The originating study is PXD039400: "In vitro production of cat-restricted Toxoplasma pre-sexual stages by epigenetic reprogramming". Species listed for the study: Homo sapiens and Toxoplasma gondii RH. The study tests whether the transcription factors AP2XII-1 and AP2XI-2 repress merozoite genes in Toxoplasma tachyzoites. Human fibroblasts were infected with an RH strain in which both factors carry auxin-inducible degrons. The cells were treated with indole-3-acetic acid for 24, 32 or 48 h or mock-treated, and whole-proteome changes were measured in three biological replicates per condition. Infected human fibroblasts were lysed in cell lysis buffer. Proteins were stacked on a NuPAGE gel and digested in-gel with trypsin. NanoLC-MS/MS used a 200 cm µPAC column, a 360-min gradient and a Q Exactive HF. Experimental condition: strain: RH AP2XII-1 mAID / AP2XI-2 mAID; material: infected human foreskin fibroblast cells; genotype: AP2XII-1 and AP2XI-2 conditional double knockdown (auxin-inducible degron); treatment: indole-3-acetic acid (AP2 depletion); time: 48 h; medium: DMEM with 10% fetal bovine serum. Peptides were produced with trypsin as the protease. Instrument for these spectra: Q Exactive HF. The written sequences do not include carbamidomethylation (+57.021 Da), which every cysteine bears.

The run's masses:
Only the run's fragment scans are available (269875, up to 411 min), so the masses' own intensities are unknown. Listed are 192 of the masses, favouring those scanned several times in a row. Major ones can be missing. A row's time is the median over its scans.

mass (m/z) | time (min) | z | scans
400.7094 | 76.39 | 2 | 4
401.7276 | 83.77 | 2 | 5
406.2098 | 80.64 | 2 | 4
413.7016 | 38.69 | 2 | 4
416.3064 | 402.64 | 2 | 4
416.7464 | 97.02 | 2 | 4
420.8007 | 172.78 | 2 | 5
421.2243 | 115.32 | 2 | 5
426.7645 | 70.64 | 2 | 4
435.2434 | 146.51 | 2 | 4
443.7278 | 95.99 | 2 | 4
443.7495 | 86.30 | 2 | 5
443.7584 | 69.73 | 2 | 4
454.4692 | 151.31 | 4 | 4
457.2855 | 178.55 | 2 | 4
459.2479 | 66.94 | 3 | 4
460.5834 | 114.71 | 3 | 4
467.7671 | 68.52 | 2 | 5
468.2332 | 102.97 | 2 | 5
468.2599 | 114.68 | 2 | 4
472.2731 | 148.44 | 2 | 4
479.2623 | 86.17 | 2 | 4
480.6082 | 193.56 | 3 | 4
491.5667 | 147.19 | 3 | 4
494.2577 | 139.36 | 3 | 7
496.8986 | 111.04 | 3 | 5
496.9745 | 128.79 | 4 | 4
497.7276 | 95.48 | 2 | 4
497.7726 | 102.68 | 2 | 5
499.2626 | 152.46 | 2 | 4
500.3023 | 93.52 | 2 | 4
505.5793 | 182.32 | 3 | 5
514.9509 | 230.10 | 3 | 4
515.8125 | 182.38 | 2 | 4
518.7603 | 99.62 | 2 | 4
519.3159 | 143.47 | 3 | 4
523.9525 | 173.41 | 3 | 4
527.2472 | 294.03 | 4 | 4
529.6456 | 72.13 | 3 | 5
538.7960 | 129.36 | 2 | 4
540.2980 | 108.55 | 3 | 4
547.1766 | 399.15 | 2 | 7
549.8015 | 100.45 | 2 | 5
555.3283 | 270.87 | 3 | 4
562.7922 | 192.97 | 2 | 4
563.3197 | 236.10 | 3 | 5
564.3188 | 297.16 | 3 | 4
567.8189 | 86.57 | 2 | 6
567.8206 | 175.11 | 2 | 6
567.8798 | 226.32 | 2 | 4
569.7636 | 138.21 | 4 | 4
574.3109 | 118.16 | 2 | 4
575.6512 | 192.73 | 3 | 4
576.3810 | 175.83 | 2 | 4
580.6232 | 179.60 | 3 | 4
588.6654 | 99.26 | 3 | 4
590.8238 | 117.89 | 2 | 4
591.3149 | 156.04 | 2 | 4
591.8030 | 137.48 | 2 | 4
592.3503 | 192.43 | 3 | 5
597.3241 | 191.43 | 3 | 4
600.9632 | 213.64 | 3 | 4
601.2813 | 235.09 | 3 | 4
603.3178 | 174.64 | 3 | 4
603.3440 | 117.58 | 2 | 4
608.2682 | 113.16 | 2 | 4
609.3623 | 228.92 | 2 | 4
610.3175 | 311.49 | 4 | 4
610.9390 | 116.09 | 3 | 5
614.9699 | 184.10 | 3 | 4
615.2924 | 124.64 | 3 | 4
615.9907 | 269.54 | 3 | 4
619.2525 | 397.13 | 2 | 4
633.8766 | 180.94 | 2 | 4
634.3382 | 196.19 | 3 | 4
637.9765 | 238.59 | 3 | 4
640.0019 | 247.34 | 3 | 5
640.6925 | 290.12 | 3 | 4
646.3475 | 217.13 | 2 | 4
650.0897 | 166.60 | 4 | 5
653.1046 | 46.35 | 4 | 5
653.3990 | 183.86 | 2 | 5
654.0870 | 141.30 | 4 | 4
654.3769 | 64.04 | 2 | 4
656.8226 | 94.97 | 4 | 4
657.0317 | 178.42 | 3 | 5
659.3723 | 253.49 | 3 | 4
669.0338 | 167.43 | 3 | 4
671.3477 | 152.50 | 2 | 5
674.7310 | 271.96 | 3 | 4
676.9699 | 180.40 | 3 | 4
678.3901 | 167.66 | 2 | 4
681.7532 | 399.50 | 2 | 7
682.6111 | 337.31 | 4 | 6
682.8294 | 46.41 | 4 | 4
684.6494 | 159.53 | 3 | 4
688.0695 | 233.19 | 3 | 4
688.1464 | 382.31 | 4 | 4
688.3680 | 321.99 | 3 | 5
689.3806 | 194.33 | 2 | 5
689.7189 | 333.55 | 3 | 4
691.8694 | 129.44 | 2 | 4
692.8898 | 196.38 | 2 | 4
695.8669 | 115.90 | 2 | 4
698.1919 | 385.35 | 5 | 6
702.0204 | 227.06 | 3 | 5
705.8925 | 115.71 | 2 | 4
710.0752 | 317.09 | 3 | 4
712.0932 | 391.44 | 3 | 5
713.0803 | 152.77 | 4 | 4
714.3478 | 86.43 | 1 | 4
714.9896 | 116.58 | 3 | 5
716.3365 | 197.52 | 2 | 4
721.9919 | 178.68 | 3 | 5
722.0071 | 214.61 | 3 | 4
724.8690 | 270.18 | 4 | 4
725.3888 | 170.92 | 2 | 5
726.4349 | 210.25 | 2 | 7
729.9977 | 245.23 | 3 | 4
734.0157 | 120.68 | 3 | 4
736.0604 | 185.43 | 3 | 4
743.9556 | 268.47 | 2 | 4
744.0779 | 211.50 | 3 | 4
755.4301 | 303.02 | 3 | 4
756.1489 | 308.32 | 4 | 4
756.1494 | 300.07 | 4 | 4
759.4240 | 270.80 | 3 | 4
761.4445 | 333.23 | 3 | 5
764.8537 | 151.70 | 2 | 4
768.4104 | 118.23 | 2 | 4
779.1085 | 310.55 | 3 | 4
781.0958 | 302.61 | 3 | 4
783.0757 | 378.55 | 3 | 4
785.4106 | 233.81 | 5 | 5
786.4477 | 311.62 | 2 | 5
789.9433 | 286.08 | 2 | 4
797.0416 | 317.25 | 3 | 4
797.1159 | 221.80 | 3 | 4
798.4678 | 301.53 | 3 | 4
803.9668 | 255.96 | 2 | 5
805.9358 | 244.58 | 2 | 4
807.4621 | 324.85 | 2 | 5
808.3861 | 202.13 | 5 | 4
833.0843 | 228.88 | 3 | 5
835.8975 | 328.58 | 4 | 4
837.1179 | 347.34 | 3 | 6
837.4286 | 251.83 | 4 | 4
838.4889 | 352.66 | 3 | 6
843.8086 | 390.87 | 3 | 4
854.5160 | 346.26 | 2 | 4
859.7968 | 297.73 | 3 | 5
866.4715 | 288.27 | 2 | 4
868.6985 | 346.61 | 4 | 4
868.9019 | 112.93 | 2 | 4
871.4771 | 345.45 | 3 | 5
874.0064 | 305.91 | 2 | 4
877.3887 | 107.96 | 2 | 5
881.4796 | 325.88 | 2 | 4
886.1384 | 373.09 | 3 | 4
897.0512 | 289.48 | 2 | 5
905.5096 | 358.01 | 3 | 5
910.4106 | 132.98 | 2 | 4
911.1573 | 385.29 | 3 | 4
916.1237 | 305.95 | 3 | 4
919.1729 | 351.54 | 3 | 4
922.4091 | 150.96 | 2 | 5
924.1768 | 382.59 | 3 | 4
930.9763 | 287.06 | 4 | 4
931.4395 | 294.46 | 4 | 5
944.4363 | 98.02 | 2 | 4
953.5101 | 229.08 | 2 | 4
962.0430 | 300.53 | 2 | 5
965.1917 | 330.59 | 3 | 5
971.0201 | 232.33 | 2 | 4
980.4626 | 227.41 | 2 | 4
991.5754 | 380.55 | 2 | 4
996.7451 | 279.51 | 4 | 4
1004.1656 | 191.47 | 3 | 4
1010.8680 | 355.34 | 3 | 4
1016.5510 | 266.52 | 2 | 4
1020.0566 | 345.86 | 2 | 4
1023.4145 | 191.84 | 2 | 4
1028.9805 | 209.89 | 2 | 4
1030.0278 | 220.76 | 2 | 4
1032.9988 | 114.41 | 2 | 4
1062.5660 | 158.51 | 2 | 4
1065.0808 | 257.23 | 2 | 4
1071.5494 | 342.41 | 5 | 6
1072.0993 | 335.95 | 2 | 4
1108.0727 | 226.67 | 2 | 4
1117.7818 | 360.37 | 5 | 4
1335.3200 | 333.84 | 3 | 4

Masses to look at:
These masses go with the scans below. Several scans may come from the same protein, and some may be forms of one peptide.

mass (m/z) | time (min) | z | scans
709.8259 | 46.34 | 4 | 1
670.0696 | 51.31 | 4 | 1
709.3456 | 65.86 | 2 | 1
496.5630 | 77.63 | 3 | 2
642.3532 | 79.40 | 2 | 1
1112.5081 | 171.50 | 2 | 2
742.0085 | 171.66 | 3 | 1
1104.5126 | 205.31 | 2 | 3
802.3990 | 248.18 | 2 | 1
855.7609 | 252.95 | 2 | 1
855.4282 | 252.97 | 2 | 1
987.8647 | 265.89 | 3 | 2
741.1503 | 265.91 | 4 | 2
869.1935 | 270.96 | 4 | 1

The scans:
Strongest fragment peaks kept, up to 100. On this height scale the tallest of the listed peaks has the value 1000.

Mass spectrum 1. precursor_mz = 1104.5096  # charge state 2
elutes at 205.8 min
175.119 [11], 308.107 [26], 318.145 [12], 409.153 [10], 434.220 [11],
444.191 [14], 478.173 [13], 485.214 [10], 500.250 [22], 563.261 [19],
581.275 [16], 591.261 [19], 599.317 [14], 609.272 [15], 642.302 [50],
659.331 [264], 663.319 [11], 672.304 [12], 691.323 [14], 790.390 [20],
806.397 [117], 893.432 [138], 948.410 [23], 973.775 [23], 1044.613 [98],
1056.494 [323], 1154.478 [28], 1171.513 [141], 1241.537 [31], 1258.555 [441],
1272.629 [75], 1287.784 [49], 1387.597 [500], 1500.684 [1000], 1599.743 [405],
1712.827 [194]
Best match: FCTSLVLESDYSFPQMQR [0.99]
Protein: 60S acidic ribosomal protein P0 (BN1205_071330, A0A0F7VC17, Toxoplasma gondii)
Matched peaks:
- 175.119: y1
- 434.220: y3
- 659.331: y5
- 806.397: y6
- 893.432: y7
- 1056.494: y8
- 1171.513: y9
- 1258.555: y10
- 1387.597: y11
- 1500.684: y12
- 1599.743: y13
- 1712.827: y14
- 308.107: b2
- 409.153: b3
- 609.272: b5
- 642.302: y5-NH3
- 1241.537: y10-NH3
- 478.173: b4-H2O
- 591.261: b5-H2O
- 581.275: a5

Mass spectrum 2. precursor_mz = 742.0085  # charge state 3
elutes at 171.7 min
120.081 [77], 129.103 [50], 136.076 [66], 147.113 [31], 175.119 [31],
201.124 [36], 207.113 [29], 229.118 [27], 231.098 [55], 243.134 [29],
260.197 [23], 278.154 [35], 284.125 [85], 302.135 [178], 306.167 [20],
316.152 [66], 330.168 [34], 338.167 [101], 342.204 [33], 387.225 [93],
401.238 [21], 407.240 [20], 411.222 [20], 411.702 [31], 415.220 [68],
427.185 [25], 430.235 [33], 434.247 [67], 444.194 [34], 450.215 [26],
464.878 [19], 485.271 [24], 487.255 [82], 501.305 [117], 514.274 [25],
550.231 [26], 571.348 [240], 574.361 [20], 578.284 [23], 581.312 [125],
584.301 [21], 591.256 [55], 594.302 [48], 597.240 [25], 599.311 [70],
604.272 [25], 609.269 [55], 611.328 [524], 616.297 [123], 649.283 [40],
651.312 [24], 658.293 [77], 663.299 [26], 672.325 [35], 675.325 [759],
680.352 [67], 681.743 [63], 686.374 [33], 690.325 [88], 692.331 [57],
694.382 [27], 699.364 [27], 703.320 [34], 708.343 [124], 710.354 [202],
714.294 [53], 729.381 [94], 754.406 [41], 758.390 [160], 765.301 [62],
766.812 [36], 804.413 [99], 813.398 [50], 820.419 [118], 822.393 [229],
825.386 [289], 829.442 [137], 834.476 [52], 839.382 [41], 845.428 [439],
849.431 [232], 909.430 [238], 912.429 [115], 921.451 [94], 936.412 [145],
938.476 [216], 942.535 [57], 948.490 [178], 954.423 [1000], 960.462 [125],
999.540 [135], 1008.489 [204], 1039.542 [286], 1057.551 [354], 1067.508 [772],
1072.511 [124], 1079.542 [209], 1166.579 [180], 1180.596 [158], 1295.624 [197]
Relative to scan 1, the neutral mass is about 16.00 Da heavier. Shared peaks include that scan's b5 and y1. Moved by the same mass: scan 1's y3 to 450.215, y5 to 675.325, y6 to 822.393, y7 to 909.430.
Best match: FCTSLVLESDYSFPQM[Oxidation]QR [0.90]
Protein: 60S acidic ribosomal protein P0 (BN1205_071330, A0A0F7VC17, Toxoplasma gondii)
Matched peaks:
- 175.119: y1
- 450.215: y3
- 675.325: y5
- 338.167: y5++
- 822.393: y6
- 411.702: y6++
- 909.430: y7
- 609.269: b5
- 708.343: b6
- 514.274: y4-CH4SO
- 611.328: y5-CH4SO
- 658.293: y5-NH3
- 306.167: y5-CH4SO++
- 845.428: y7-CH4SO
- 1008.489: y8-CH4SO
- 591.256: b5-H2O
- 690.325: b6-H2O
- 120.081: immonium F
- 136.076: immonium Y
Likely also present: VSDLIEDEFGVMK, 2+, precursor 741.37. Ions: y1 147.113, y2 278.154, b3 302.135, b4 415.220, y4 434.247, y5 581.312, y6 710.354, y7 825.386, y8 954.423, y9 1067.508, y10 1180.596, y11 1295.624

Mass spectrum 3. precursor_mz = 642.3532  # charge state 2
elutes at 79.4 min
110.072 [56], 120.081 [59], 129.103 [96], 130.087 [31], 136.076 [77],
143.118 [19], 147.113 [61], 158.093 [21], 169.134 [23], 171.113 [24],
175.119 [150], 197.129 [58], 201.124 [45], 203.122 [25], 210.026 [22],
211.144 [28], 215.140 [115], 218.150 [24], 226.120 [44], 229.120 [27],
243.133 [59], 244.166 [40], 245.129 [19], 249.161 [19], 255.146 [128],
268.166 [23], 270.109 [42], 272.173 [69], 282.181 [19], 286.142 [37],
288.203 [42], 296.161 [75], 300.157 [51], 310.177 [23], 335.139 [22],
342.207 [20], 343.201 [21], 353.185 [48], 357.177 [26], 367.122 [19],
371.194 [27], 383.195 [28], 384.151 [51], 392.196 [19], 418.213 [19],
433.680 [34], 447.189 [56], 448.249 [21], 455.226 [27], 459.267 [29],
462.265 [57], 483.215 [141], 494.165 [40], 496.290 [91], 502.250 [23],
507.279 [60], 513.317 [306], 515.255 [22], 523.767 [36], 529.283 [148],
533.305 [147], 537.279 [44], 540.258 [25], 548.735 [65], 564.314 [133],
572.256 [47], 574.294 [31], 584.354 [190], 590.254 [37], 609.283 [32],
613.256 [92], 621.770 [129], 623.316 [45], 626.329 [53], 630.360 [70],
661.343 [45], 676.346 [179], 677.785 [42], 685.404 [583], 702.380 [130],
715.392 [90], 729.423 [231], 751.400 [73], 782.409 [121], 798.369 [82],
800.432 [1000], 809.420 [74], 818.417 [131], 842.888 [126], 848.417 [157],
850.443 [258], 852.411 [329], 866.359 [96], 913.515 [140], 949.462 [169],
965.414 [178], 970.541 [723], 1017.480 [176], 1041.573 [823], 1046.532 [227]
Best match: EIAGLDTAPQIR [0.99]
Protein: Inactive tyrosine-protein kinase PEAK1 (PEAK1, Q9H792, Homo sapiens)
Matched peaks:
- 175.119: y1
- 288.203: y2
- 513.317: y4
- 584.354: y5
- 685.404: y6
- 343.201: y6++
- 800.432: y7
- 913.515: y8
- 970.541: y9
- 1041.573: y10
- 243.133: b2
- 371.194: b4
- 158.093: y1-NH3
- 496.290: y4-NH3
- 782.409: y7-H2O
- 448.249: y8-H2O++
- 296.161: b3-H2O
- 353.185: b4-H2O
- 850.443: b9-H2O
- 215.140: a2
- 143.118: int. GL-CO
- 171.113: int. GL
- 201.124: int. LD-CO
- 226.120: int. PQ
- 229.120: int. LD
- 286.142: int. GLD
- 357.177: int. AGLD

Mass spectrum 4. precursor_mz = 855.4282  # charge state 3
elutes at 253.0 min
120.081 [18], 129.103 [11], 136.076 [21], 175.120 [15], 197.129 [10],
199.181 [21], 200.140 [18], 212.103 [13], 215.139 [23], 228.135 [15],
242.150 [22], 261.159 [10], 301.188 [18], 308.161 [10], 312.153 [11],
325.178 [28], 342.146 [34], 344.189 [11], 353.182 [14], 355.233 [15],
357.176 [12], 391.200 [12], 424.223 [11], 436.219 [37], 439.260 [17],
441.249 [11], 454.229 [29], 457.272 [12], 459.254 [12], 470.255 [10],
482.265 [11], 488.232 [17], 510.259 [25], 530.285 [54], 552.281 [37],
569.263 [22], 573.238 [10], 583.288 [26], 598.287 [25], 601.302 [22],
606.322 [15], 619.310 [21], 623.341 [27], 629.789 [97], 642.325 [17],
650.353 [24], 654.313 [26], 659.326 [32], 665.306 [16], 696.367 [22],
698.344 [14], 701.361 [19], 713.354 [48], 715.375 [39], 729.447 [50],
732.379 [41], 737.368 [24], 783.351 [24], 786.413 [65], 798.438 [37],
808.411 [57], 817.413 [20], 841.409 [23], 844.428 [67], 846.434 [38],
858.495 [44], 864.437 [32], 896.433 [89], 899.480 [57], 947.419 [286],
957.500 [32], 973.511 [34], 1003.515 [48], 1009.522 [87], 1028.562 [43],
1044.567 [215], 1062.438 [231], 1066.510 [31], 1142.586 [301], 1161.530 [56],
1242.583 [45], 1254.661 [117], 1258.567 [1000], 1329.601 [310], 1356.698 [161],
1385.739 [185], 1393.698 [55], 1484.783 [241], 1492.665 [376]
Best match: EIQTFLLQVYAPVDGCAEAFHR [0.99]
Protein: Programmed cell death protein 2, c-terminal domain-containing protein (BN1205_013450, A0A125YX89, Toxoplasma gondii)
Matched peaks:
- 175.120: y1
- 459.254: y3
- 530.285: y4
- 659.326: y5
- 947.419: y8
- 1062.438: y9
- 1161.530: y10
- 1258.567: y11
- 629.789: y11++
- 1329.601: y12
- 665.306: y12++
- 1492.665: y13
- 619.310: b5
- 357.176: y6-NH3++
- 353.182: b3-H2O
- 454.229: b4-H2O
- 601.302: b5-H2O
- 715.375: b6-NH3
- 1385.739: b12-H2O
- 215.139: a2
- 197.129: int. PV
- 200.140: int. QV-CO
- 228.135: int. QV
- 242.150: int. IQ
- 261.159: int. FL
- 355.233: int. LLQ
- 391.200: int. QVY
- 120.081: immonium F
- 136.076: immonium Y

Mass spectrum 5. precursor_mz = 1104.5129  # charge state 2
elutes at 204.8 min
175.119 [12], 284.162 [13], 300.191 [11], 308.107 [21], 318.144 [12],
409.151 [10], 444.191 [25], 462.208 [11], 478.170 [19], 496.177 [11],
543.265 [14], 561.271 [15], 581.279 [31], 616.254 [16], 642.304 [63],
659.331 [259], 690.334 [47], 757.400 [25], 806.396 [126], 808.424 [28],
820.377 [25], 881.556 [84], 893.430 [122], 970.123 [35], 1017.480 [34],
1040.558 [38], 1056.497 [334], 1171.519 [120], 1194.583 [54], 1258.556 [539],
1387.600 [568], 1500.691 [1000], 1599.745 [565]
The same precursor as scan 1. Shared peaks include scan 1's y6, y7, y8, y9, y10, y11, y12 and y13.
Best match: FCTSLVLESDYSFPQMQR [0.99]
Protein: 60S acidic ribosomal protein P0 (BN1205_071330, A0A0F7VC17, Toxoplasma gondii)
Matched peaks:
- 175.119: y1
- 659.331: y5
- 806.396: y6
- 893.430: y7
- 1056.497: y8
- 1171.519: y9
- 1258.556: y10
- 1387.600: y11
- 1500.691: y12
- 1599.745: y13
- 308.107: b2
- 409.151: b3
- 642.304: y5-NH3
- 478.170: b4-H2O
- 690.334: b6-H2O
- 300.191: int. SLV

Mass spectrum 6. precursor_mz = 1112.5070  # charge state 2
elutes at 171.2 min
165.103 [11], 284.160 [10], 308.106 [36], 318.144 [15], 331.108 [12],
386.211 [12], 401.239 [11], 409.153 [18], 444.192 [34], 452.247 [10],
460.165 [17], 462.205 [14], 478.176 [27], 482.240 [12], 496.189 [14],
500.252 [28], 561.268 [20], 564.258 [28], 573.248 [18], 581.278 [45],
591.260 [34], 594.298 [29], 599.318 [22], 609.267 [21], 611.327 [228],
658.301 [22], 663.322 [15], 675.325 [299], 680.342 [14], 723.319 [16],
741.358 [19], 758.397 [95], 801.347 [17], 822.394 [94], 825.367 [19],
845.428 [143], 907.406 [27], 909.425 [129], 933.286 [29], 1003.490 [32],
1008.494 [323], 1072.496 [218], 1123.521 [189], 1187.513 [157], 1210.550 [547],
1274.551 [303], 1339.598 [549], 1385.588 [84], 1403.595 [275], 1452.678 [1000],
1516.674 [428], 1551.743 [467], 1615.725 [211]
The same neutral mass as scan 2, at another charge and at about the same time. The peaks in common include scan 2's b5, y5, y6 and y7.
Best match: FCTSLVLESDYSFPQM[Oxidation]QR [0.99]
Protein: 60S acidic ribosomal protein P0 (BN1205_071330, A0A0F7VC17, Toxoplasma gondii)
Matched peaks:
- 675.325: y5
- 822.394: y6
- 909.425: y7
- 1072.496: y8
- 1187.513: y9
- 1274.551: y10
- 1403.595: y11
- 1516.674: y12
- 1615.725: y13
- 308.106: b2
- 409.153: b3
- 496.189: b4
- 609.267: b5
- 611.327: y5-CH4SO
- 658.301: y5-NH3
- 758.397: y6-CH4SO
- 845.428: y7-CH4SO
- 1008.494: y8-CH4SO
- 1123.521: y9-CH4SO
- 1210.550: y10-CH4SO
- 1339.598: y11-CH4SO
- 1385.588: y11-H2O
- 1452.678: y12-CH4SO
- 1551.743: y13-CH4SO
- 478.176: b4-H2O
- 591.260: b5-H2O
- 581.278: a5
- 401.239: int. TSLV
- 462.205: int. CTSL

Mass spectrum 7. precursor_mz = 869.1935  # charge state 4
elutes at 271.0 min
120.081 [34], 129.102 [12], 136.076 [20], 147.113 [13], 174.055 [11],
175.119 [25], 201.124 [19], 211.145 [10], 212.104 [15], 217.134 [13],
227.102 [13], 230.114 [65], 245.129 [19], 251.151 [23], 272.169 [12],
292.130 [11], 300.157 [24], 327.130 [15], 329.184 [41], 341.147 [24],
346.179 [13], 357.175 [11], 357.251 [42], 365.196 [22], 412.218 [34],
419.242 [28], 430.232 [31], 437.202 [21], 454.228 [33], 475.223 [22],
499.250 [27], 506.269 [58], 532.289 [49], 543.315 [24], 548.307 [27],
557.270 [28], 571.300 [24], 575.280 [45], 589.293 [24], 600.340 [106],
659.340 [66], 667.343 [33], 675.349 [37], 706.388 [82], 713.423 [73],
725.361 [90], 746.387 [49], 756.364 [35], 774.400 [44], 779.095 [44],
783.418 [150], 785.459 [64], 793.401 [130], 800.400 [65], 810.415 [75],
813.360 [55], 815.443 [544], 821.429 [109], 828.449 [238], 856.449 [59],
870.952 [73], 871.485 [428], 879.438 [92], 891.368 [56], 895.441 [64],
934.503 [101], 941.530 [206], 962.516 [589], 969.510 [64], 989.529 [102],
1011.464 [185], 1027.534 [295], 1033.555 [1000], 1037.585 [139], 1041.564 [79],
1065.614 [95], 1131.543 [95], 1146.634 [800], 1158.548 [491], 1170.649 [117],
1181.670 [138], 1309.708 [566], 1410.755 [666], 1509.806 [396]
Best match: APSTPLLTVRGSEGLYM[Oxidation]VNGPPHFTESTVFPR [0.45]
Protein: Eukaryotic translation initiation factor 2A (EIF2A, Q9BY44, Homo sapiens), if the peptide is right
Matched peaks:
- 175.119: y1
- 272.169: y2
- 419.242: y3
- 706.388: y6
- 659.340: y11++
- 793.401: y14++
- 357.175: b4
- 454.228: b5
- 1309.708: b13
- 675.349: b14-NH3++
- 120.081: immonium F
- 136.076: immonium Y
Likely also present: TQVTYLAFPGEMLLR, 2+, precursor 869.97. Ions: b2 230.114, b3 329.184, b4 430.232, y7 815.443, y8 962.516, y9 1033.555, y10 1146.634, y13 1509.806

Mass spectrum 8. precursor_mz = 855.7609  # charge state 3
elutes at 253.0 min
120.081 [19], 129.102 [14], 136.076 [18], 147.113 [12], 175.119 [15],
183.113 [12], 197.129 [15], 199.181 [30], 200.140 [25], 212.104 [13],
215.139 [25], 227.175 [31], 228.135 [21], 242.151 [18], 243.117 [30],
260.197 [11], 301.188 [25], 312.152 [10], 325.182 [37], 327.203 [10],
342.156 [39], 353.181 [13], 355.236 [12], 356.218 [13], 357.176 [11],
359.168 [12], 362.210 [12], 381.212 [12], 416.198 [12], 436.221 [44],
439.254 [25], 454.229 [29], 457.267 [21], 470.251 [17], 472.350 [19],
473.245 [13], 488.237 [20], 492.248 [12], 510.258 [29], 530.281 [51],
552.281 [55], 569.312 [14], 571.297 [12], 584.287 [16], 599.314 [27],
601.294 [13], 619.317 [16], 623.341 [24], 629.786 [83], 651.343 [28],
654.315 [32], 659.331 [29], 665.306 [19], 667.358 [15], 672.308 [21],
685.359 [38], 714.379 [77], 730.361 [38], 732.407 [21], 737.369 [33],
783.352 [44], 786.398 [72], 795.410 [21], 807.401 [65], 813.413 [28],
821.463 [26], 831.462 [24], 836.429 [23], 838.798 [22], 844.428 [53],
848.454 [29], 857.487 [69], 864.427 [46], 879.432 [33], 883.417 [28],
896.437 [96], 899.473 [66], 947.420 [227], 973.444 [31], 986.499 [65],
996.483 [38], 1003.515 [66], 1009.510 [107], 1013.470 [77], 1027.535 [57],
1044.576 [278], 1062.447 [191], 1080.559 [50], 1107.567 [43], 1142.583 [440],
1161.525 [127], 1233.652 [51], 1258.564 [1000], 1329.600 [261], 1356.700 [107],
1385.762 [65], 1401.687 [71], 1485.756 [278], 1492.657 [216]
Best match: EIQTFLLQVYAPVDGCAEAFHR picked at isotope +1 [0.98]
Protein: Programmed cell death protein 2, c-terminal domain-containing protein (BN1205_013450, A0A125YX89, Toxoplasma gondii)
Matched peaks:
- 175.119: y1
- 530.281: y4
- 659.331: y5
- 730.361: y6
- 947.420: y8
- 1062.447: y9
- 1161.525: y10
- 1258.564: y11
- 629.786: y11++
- 1329.600: y12
- 665.306: y12++
- 1492.657: y13
- 619.317: b5
- 732.407: b6
- 357.176: y6-NH3++
- 353.181: b3-H2O
- 454.229: b4-H2O
- 601.294: b5-H2O
- 714.379: b6-H2O
- 1385.762: b12-H2O
- 215.139: a2
- 197.129: int. PV
- 199.181: int. LL-CO
- 200.140: int. QV-CO
- 227.175: int. LL
- 228.135: int. QV
- 242.151: int. IQ
- 355.236: int. LLQ
- 362.210: int. TFL
- 120.081: immonium F
- 136.076: immonium Y

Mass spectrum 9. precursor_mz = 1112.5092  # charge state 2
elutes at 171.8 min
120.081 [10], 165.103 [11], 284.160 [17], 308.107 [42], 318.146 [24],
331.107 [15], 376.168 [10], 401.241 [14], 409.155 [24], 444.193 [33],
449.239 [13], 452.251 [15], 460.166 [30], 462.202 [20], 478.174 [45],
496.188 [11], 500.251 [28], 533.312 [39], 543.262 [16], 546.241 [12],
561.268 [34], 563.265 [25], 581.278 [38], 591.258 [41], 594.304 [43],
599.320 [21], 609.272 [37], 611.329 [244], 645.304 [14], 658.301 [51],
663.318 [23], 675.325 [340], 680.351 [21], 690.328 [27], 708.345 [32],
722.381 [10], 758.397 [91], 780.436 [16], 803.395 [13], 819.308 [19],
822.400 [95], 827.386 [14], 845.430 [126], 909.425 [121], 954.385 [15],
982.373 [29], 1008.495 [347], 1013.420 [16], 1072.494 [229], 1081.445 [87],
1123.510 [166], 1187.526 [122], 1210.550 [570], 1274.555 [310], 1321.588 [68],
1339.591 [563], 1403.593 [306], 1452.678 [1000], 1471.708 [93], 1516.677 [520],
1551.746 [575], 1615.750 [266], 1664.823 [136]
Same neutral mass as scan 2, at another charge and at about the same time. Recurring here: that scan's b5, b6, y5, y6 and y7.
Best match: FCTSLVLESDYSFPQM[Oxidation]QR [0.99]
Protein: 60S acidic ribosomal protein P0 (BN1205_071330, A0A0F7VC17, Toxoplasma gondii)
Matched peaks:
- 675.325: y5
- 822.400: y6
- 909.425: y7
- 1072.494: y8
- 1187.526: y9
- 1274.555: y10
- 1403.593: y11
- 1516.677: y12
- 1615.750: y13
- 308.107: b2
- 409.155: b3
- 496.188: b4
- 609.272: b5
- 708.345: b6
- 611.329: y5-CH4SO
- 658.301: y5-NH3
- 758.397: y6-CH4SO
- 845.430: y7-CH4SO
- 1008.495: y8-CH4SO
- 1210.550: y10-CH4SO
- 1339.591: y11-CH4SO
- 1452.678: y12-CH4SO
- 1551.746: y13-CH4SO
- 1664.823: y14-CH4SO
- 478.174: b4-H2O
- 591.258: b5-H2O
- 690.328: b6-H2O
- 581.278: a5
- 401.241: int. TSLV
- 462.202: int. CTSL
- 120.081: immonium F

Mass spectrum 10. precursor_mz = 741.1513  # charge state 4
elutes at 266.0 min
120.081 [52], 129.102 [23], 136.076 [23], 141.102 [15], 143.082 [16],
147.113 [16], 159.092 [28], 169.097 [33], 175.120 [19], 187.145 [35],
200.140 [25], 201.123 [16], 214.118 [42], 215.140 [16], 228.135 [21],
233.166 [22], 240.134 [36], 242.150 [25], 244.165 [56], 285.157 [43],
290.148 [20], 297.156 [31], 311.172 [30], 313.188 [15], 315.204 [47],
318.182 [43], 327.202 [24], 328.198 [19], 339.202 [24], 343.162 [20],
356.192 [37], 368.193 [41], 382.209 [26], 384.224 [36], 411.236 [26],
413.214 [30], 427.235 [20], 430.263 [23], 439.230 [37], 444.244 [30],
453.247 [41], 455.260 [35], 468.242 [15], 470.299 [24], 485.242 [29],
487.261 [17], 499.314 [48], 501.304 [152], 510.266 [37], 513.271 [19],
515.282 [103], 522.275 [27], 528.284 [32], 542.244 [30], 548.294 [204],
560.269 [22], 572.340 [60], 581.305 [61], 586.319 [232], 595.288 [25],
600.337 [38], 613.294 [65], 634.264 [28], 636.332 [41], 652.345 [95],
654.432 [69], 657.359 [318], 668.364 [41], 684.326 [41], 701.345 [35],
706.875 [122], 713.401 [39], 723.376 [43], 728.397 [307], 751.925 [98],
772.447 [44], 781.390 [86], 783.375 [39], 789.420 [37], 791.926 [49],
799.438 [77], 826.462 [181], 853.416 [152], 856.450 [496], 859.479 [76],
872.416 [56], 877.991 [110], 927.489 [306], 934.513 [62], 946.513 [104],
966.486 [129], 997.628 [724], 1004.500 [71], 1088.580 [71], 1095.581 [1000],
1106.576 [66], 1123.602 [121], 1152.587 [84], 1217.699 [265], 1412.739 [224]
Best match: IKDILENPEAFAAVAAAAAPAAGAAAAAEAPK [0.99]
Protein: 60S acidic ribosomal protein P0 (BN1205_071330, A0A0F7VC17, Toxoplasma gondii)
Matched peaks:
- 147.113: y1
- 244.165: y2
- 315.204: y3
- 444.244: y4
- 515.282: y5
- 586.319: y6
- 657.359: y7
- 728.397: y8
- 799.438: y9
- 856.450: y10
- 927.489: y11
- 1095.581: y13
- 548.294: y13++
- 470.299: b4
- 826.462: b7
- 1123.602: b10
- 1412.739: b13
- 706.875: b13++
- 791.926: b15++
- 129.102: y1-H2O
- 356.192: y8-NH3++
- 946.513: y23-H2O++
- 339.202: b3-H2O
- 1106.576: b10-NH3
- 141.102: int. AP-CO
- 143.082: int. AA
- 169.097: int. AP
- 214.118: int. AAA
- 240.134: int. AAP
- 242.150: int. AAV
- 285.157: int. AAAA
- 290.148: int. AFA
- 297.156: int. PAAG
- 311.172: int. AAAP
- 313.188: int. AAVA
- 343.162: int. AAAE
- 368.193: int. PAAGA
- 439.230: int. PAAGAA
- 120.081: immonium F

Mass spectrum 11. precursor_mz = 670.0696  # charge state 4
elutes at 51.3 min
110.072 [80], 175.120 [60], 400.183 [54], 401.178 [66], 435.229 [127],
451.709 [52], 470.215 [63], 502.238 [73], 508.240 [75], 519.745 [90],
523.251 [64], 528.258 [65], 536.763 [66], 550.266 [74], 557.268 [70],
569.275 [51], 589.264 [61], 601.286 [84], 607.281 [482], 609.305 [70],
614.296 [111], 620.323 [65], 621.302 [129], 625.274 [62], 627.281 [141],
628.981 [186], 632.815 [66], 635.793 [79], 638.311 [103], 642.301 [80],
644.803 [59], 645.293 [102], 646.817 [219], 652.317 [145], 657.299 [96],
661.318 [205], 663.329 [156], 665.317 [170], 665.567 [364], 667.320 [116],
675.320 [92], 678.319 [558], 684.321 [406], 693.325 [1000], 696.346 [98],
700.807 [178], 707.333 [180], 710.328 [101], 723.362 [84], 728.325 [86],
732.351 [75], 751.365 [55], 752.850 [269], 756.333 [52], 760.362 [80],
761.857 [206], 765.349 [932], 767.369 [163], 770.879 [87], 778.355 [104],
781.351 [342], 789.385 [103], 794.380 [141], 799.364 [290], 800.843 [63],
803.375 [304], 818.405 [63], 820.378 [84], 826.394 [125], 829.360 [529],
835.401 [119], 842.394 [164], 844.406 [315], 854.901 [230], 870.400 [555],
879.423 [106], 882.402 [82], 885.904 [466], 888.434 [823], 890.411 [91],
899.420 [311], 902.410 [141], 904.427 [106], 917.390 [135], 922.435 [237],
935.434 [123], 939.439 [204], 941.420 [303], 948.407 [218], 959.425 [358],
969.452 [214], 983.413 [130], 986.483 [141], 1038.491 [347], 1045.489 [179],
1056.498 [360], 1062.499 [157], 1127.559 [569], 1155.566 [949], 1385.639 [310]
Best match: ERDPETAAVSVHPSEIGHSAGGSGSSR [0.99]
Protein: Programmed cell death protein 2, c-terminal domain-containing protein (BN1205_013450, A0A125YX89, Toxoplasma gondii)
Matched peaks:
- 175.120: y1
- 550.266: y6
- 607.281: y7
- 678.319: y8
- 765.349: y9
- 902.410: y10
- 451.709: y10++
- 959.425: y11
- 536.763: y12++
- 601.286: y13++
- 644.803: y14++
- 1385.639: y15
- 693.325: y15++
- 761.857: y16++
- 508.240: y16+++
- 854.901: y18++
- 904.427: y19++
- 401.178: b3
- 627.281: b5
- 728.325: b6
- 799.364: b7
- 400.183: b7++
- 870.400: b8
- 969.452: b9
- 1056.498: b10
- 1155.566: b11
- 646.817: b12++
- 803.375: b15++
- 888.434: b17++
- 638.311: b18+++
- 667.320: b19+++
- 589.264: y7-H2O
- 941.420: y11-H2O
- 635.793: y14-H2O++
- 684.321: y15-H2O++
- 752.850: y16-H2O++
- 781.351: b7-H2O
- 1038.491: b10-H2O
- 519.745: b10-H2O++
- 569.275: b11-H2O++
- 794.380: b15-H2O++
- 879.423: b17-H2O++
- 665.567: precursor-H2O++++
- 621.302: int. PSEIGH
- 110.072: immonium H

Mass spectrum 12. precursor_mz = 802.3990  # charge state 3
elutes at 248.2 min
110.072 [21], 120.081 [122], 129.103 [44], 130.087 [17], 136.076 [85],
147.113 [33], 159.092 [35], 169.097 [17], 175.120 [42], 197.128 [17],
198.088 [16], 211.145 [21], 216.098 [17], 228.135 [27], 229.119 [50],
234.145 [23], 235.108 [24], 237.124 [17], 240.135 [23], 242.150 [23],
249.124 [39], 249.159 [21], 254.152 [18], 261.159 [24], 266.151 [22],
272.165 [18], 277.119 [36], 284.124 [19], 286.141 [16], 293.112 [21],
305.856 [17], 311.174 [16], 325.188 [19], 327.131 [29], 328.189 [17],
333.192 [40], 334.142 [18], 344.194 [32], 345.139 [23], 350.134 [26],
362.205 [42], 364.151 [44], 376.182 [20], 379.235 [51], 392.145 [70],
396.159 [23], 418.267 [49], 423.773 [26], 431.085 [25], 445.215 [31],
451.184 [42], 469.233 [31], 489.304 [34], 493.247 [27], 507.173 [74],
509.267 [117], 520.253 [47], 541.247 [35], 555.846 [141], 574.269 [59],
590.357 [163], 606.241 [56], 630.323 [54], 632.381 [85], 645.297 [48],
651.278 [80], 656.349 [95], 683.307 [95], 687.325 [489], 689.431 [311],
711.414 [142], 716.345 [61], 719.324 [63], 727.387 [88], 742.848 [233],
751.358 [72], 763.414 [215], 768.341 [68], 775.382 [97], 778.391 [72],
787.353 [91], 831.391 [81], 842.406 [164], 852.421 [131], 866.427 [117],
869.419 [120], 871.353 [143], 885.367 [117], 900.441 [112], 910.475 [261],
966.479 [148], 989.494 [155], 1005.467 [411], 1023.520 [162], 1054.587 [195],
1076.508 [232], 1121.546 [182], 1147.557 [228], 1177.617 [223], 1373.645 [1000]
Best match: unidentified

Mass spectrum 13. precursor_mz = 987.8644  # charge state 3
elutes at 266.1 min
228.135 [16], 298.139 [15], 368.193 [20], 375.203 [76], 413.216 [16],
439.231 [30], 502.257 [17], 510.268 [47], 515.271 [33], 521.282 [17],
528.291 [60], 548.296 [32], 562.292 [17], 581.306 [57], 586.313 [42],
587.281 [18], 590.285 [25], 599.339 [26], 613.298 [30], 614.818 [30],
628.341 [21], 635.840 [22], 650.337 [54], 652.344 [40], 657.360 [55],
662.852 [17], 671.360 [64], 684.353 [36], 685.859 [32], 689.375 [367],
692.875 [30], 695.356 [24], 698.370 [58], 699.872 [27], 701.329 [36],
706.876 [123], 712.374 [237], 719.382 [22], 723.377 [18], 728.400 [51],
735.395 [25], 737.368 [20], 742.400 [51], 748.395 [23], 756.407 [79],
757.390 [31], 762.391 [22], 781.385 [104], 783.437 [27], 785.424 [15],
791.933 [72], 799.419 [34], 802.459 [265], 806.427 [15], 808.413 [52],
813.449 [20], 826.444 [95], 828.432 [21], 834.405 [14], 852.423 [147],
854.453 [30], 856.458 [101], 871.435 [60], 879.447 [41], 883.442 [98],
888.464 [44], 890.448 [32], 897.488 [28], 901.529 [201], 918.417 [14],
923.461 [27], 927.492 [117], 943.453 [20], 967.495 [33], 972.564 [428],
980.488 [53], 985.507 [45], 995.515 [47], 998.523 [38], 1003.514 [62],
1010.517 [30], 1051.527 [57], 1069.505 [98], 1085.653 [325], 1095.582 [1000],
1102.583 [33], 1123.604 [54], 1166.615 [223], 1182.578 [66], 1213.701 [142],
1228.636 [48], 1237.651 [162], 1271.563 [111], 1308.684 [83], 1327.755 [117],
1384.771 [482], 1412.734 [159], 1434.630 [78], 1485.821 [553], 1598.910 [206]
The same neutral mass as scan 10, in a different charge state and at about the same time. The peaks in common include scan 10's b15++, y6, y7, y8, y10, y11, y13 and y13++.
Best match: IKDILENPEAFAAVAAAAAPAAGAAAAAEAPK [0.99]
Protein: 60S acidic ribosomal protein P0 (BN1205_071330, A0A0F7VC17, Toxoplasma gondii)
Matched peaks:
- 586.313: y6
- 657.360: y7
- 728.400: y8
- 799.419: y9
- 856.458: y10
- 927.492: y11
- 998.523: y12
- 1095.582: y13
- 548.296: y13++
- 1166.615: y14
- 1237.651: y15
- 1308.684: y16
- 1123.604: b10
- 635.840: b11++
- 671.360: b12++
- 1412.734: b13
- 706.876: b13++
- 756.407: b14++
- 791.933: b15++
- 662.852: b12-NH3++
- 698.370: b13-NH3++
- 854.453: b17-NH3++
- 298.139: int. PEA
- 368.193: int. PAAGA
- 439.231: int. PAAGAA
- 587.281: int. PEAFAA
Likely also present: NLFLTGNQLAVLPAGAFAR, 2+, precursor 987.06. Ions: b2 228.135, b3 375.203, y5 521.282, y7 689.375, y8 802.459, b8 888.464, y9 901.529, y10 972.564, y11 1085.653, y12 1213.701, y13 1327.755, y14 1384.771, y15 1485.821, y16 1598.910

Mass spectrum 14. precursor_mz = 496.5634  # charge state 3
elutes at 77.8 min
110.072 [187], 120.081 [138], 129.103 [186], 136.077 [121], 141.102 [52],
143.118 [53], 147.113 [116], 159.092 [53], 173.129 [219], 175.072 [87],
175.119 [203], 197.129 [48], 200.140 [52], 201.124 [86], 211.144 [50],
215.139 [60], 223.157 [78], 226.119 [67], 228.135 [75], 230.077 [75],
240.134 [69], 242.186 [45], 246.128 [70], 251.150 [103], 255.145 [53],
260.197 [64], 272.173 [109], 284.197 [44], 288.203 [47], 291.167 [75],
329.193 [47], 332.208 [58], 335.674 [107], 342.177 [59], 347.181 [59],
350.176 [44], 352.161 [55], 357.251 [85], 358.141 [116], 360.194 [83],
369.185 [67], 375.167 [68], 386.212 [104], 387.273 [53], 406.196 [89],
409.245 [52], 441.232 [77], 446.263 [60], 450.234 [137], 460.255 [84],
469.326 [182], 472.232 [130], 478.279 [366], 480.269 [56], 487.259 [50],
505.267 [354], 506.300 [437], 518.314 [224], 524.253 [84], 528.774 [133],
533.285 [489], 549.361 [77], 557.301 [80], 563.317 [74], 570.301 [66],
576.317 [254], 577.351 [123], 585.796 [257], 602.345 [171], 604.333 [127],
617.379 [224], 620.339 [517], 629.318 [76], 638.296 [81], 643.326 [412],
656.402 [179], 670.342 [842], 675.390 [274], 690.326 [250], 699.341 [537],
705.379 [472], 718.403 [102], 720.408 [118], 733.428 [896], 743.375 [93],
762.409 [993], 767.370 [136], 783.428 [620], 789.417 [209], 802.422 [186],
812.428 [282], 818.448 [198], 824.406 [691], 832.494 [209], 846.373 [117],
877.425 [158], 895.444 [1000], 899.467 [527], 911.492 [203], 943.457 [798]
Best match: unknown

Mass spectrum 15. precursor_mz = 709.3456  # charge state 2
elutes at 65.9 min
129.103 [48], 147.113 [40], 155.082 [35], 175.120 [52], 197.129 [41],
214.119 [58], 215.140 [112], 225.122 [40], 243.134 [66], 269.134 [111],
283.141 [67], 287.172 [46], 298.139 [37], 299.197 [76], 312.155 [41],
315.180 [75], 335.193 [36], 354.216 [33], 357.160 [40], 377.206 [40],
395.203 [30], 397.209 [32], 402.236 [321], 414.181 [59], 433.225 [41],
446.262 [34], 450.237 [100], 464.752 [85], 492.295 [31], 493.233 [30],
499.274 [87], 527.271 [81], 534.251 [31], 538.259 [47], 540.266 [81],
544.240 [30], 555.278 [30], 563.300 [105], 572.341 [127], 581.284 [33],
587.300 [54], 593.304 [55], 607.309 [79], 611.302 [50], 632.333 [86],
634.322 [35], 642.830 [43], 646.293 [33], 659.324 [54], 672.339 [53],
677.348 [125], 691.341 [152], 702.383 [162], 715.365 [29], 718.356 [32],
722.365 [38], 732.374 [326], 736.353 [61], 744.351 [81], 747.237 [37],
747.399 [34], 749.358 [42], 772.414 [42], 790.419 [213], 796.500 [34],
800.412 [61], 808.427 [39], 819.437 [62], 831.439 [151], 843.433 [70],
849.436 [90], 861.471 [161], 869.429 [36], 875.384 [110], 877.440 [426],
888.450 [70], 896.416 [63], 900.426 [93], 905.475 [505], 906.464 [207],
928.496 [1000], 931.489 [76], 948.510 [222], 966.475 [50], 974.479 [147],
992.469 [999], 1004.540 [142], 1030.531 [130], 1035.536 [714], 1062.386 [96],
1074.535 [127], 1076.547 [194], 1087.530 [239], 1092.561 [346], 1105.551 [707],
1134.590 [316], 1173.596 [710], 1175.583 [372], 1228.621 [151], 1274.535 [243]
Best match: ELSCPVCGLPSAK [0.99]
Protein: Programmed cell death protein 2, c-terminal domain-containing protein (BN1205_013450, A0A125YX89, Toxoplasma gondii)
Matched peaks:
- 147.113: y1
- 402.236: y4
- 572.341: y6
- 732.374: y7
- 831.439: y8
- 928.496: y9
- 464.752: y9++
- 243.134: b2
- 129.103: y1-H2O
- 287.172: y3-H2O
- 225.122: b2-H2O
- 312.155: b3-H2O
- 215.140: a2
Likely also present: GPQVSSALNLDTSK, 2+, precursor 708.87. Ions: b2 155.082, b3 283.141, y3 335.193, y6 677.348, y8 861.471, y10 1035.536

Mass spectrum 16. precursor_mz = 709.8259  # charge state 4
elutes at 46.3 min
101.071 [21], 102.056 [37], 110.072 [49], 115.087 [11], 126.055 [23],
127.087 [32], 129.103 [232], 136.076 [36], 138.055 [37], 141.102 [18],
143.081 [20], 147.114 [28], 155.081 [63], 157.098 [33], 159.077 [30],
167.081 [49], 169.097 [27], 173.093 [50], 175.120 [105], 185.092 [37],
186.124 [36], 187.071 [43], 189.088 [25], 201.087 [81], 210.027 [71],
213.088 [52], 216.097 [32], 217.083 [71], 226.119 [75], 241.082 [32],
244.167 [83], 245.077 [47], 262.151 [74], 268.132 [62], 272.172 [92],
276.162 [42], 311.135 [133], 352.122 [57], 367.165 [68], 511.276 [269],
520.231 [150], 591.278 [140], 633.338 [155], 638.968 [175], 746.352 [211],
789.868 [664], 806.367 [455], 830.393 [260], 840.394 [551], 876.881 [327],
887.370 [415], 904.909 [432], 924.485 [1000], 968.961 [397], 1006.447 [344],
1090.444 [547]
Best match: AENGDVEGKQETSATVEEERETGGASR [0.90]
Protein: Programmed cell death protein 2, c-terminal domain-containing protein (BN1205_013450, A0A125YX89, Toxoplasma gondii)
Matched peaks:
- 175.120: y1
- 262.151: y2
- 746.352: y14++
- 789.868: y15++
- 840.394: y16++
- 904.909: y17++
- 968.961: y18++
- 201.087: b2
- 173.093: a2
- 216.097: int. TGG
- 101.071: immonium Q
- 102.056: immonium E

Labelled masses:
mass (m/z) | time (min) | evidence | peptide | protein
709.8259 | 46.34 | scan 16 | AENGDVEGKQETSATVEEERETGGASR | Programmed cell death protein 2, c-terminal domain-containing protein (A0A125YX89)
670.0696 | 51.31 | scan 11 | ERDPETAAVSVHPSEIGHSAGGSGSSR | Programmed cell death protein 2, c-terminal domain-containing protein (A0A125YX89)
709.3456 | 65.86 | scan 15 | ELSCPVCGLPSAK | Programmed cell death protein 2, c-terminal domain-containing protein (A0A125YX89)
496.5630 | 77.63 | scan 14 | no label | -
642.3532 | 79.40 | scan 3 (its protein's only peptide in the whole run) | EIAGLDTAPQIR | PEAK1 (rests on one peptide)
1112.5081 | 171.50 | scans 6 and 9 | FCTSLVLESDYSFPQM[Oxidation]QR | 60S acidic ribosomal protein P0 (A0A0F7VC17)
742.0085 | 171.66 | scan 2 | FCTSLVLESDYSFPQM[Oxidation]QR | 60S acidic ribosomal protein P0 (A0A0F7VC17)
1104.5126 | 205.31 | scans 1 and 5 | FCTSLVLESDYSFPQMQR | 60S acidic ribosomal protein P0 (A0A0F7VC17)
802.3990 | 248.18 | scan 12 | no label | -
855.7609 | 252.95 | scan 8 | EIQTFLLQVYAPVDGCAEAFHR picked at isotope +1 | Programmed cell death protein 2, c-terminal domain-containing protein (A0A125YX89)
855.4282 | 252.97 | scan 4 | EIQTFLLQVYAPVDGCAEAFHR | Programmed cell death protein 2, c-terminal domain-containing protein (A0A125YX89)
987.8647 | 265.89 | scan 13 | IKDILENPEAFAAVAAAAAPAAGAAAAAEAPK | 60S acidic ribosomal protein P0 (A0A0F7VC17)
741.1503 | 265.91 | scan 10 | IKDILENPEAFAAVAAAAAPAAGAAAAAEAPK | 60S acidic ribosomal protein P0 (A0A0F7VC17)
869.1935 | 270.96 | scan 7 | APSTPLLTVRGSEGLYM[Oxidation]VNGPPHFTESTVFPR (only a guess) | EIF2A, if the peptide is right

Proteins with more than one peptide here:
- Scans 1, 2, 5, 6, 9, 10 and 13: 2 peptides of 60S acidic ribosomal protein P0 (BN1205_071330, A0A0F7VC17, Toxoplasma gondii). These scans cover residues 248-297 of its 314 residues.
- Scans 4, 8, 11, 15 and 16: 4 peptides of Programmed cell death protein 2, c-terminal domain-containing protein (BN1205_013450, A0A125YX89, Toxoplasma gondii). These scans cover residues 53-74, 142-168, 193-205 and 479-505 of its 584 residues.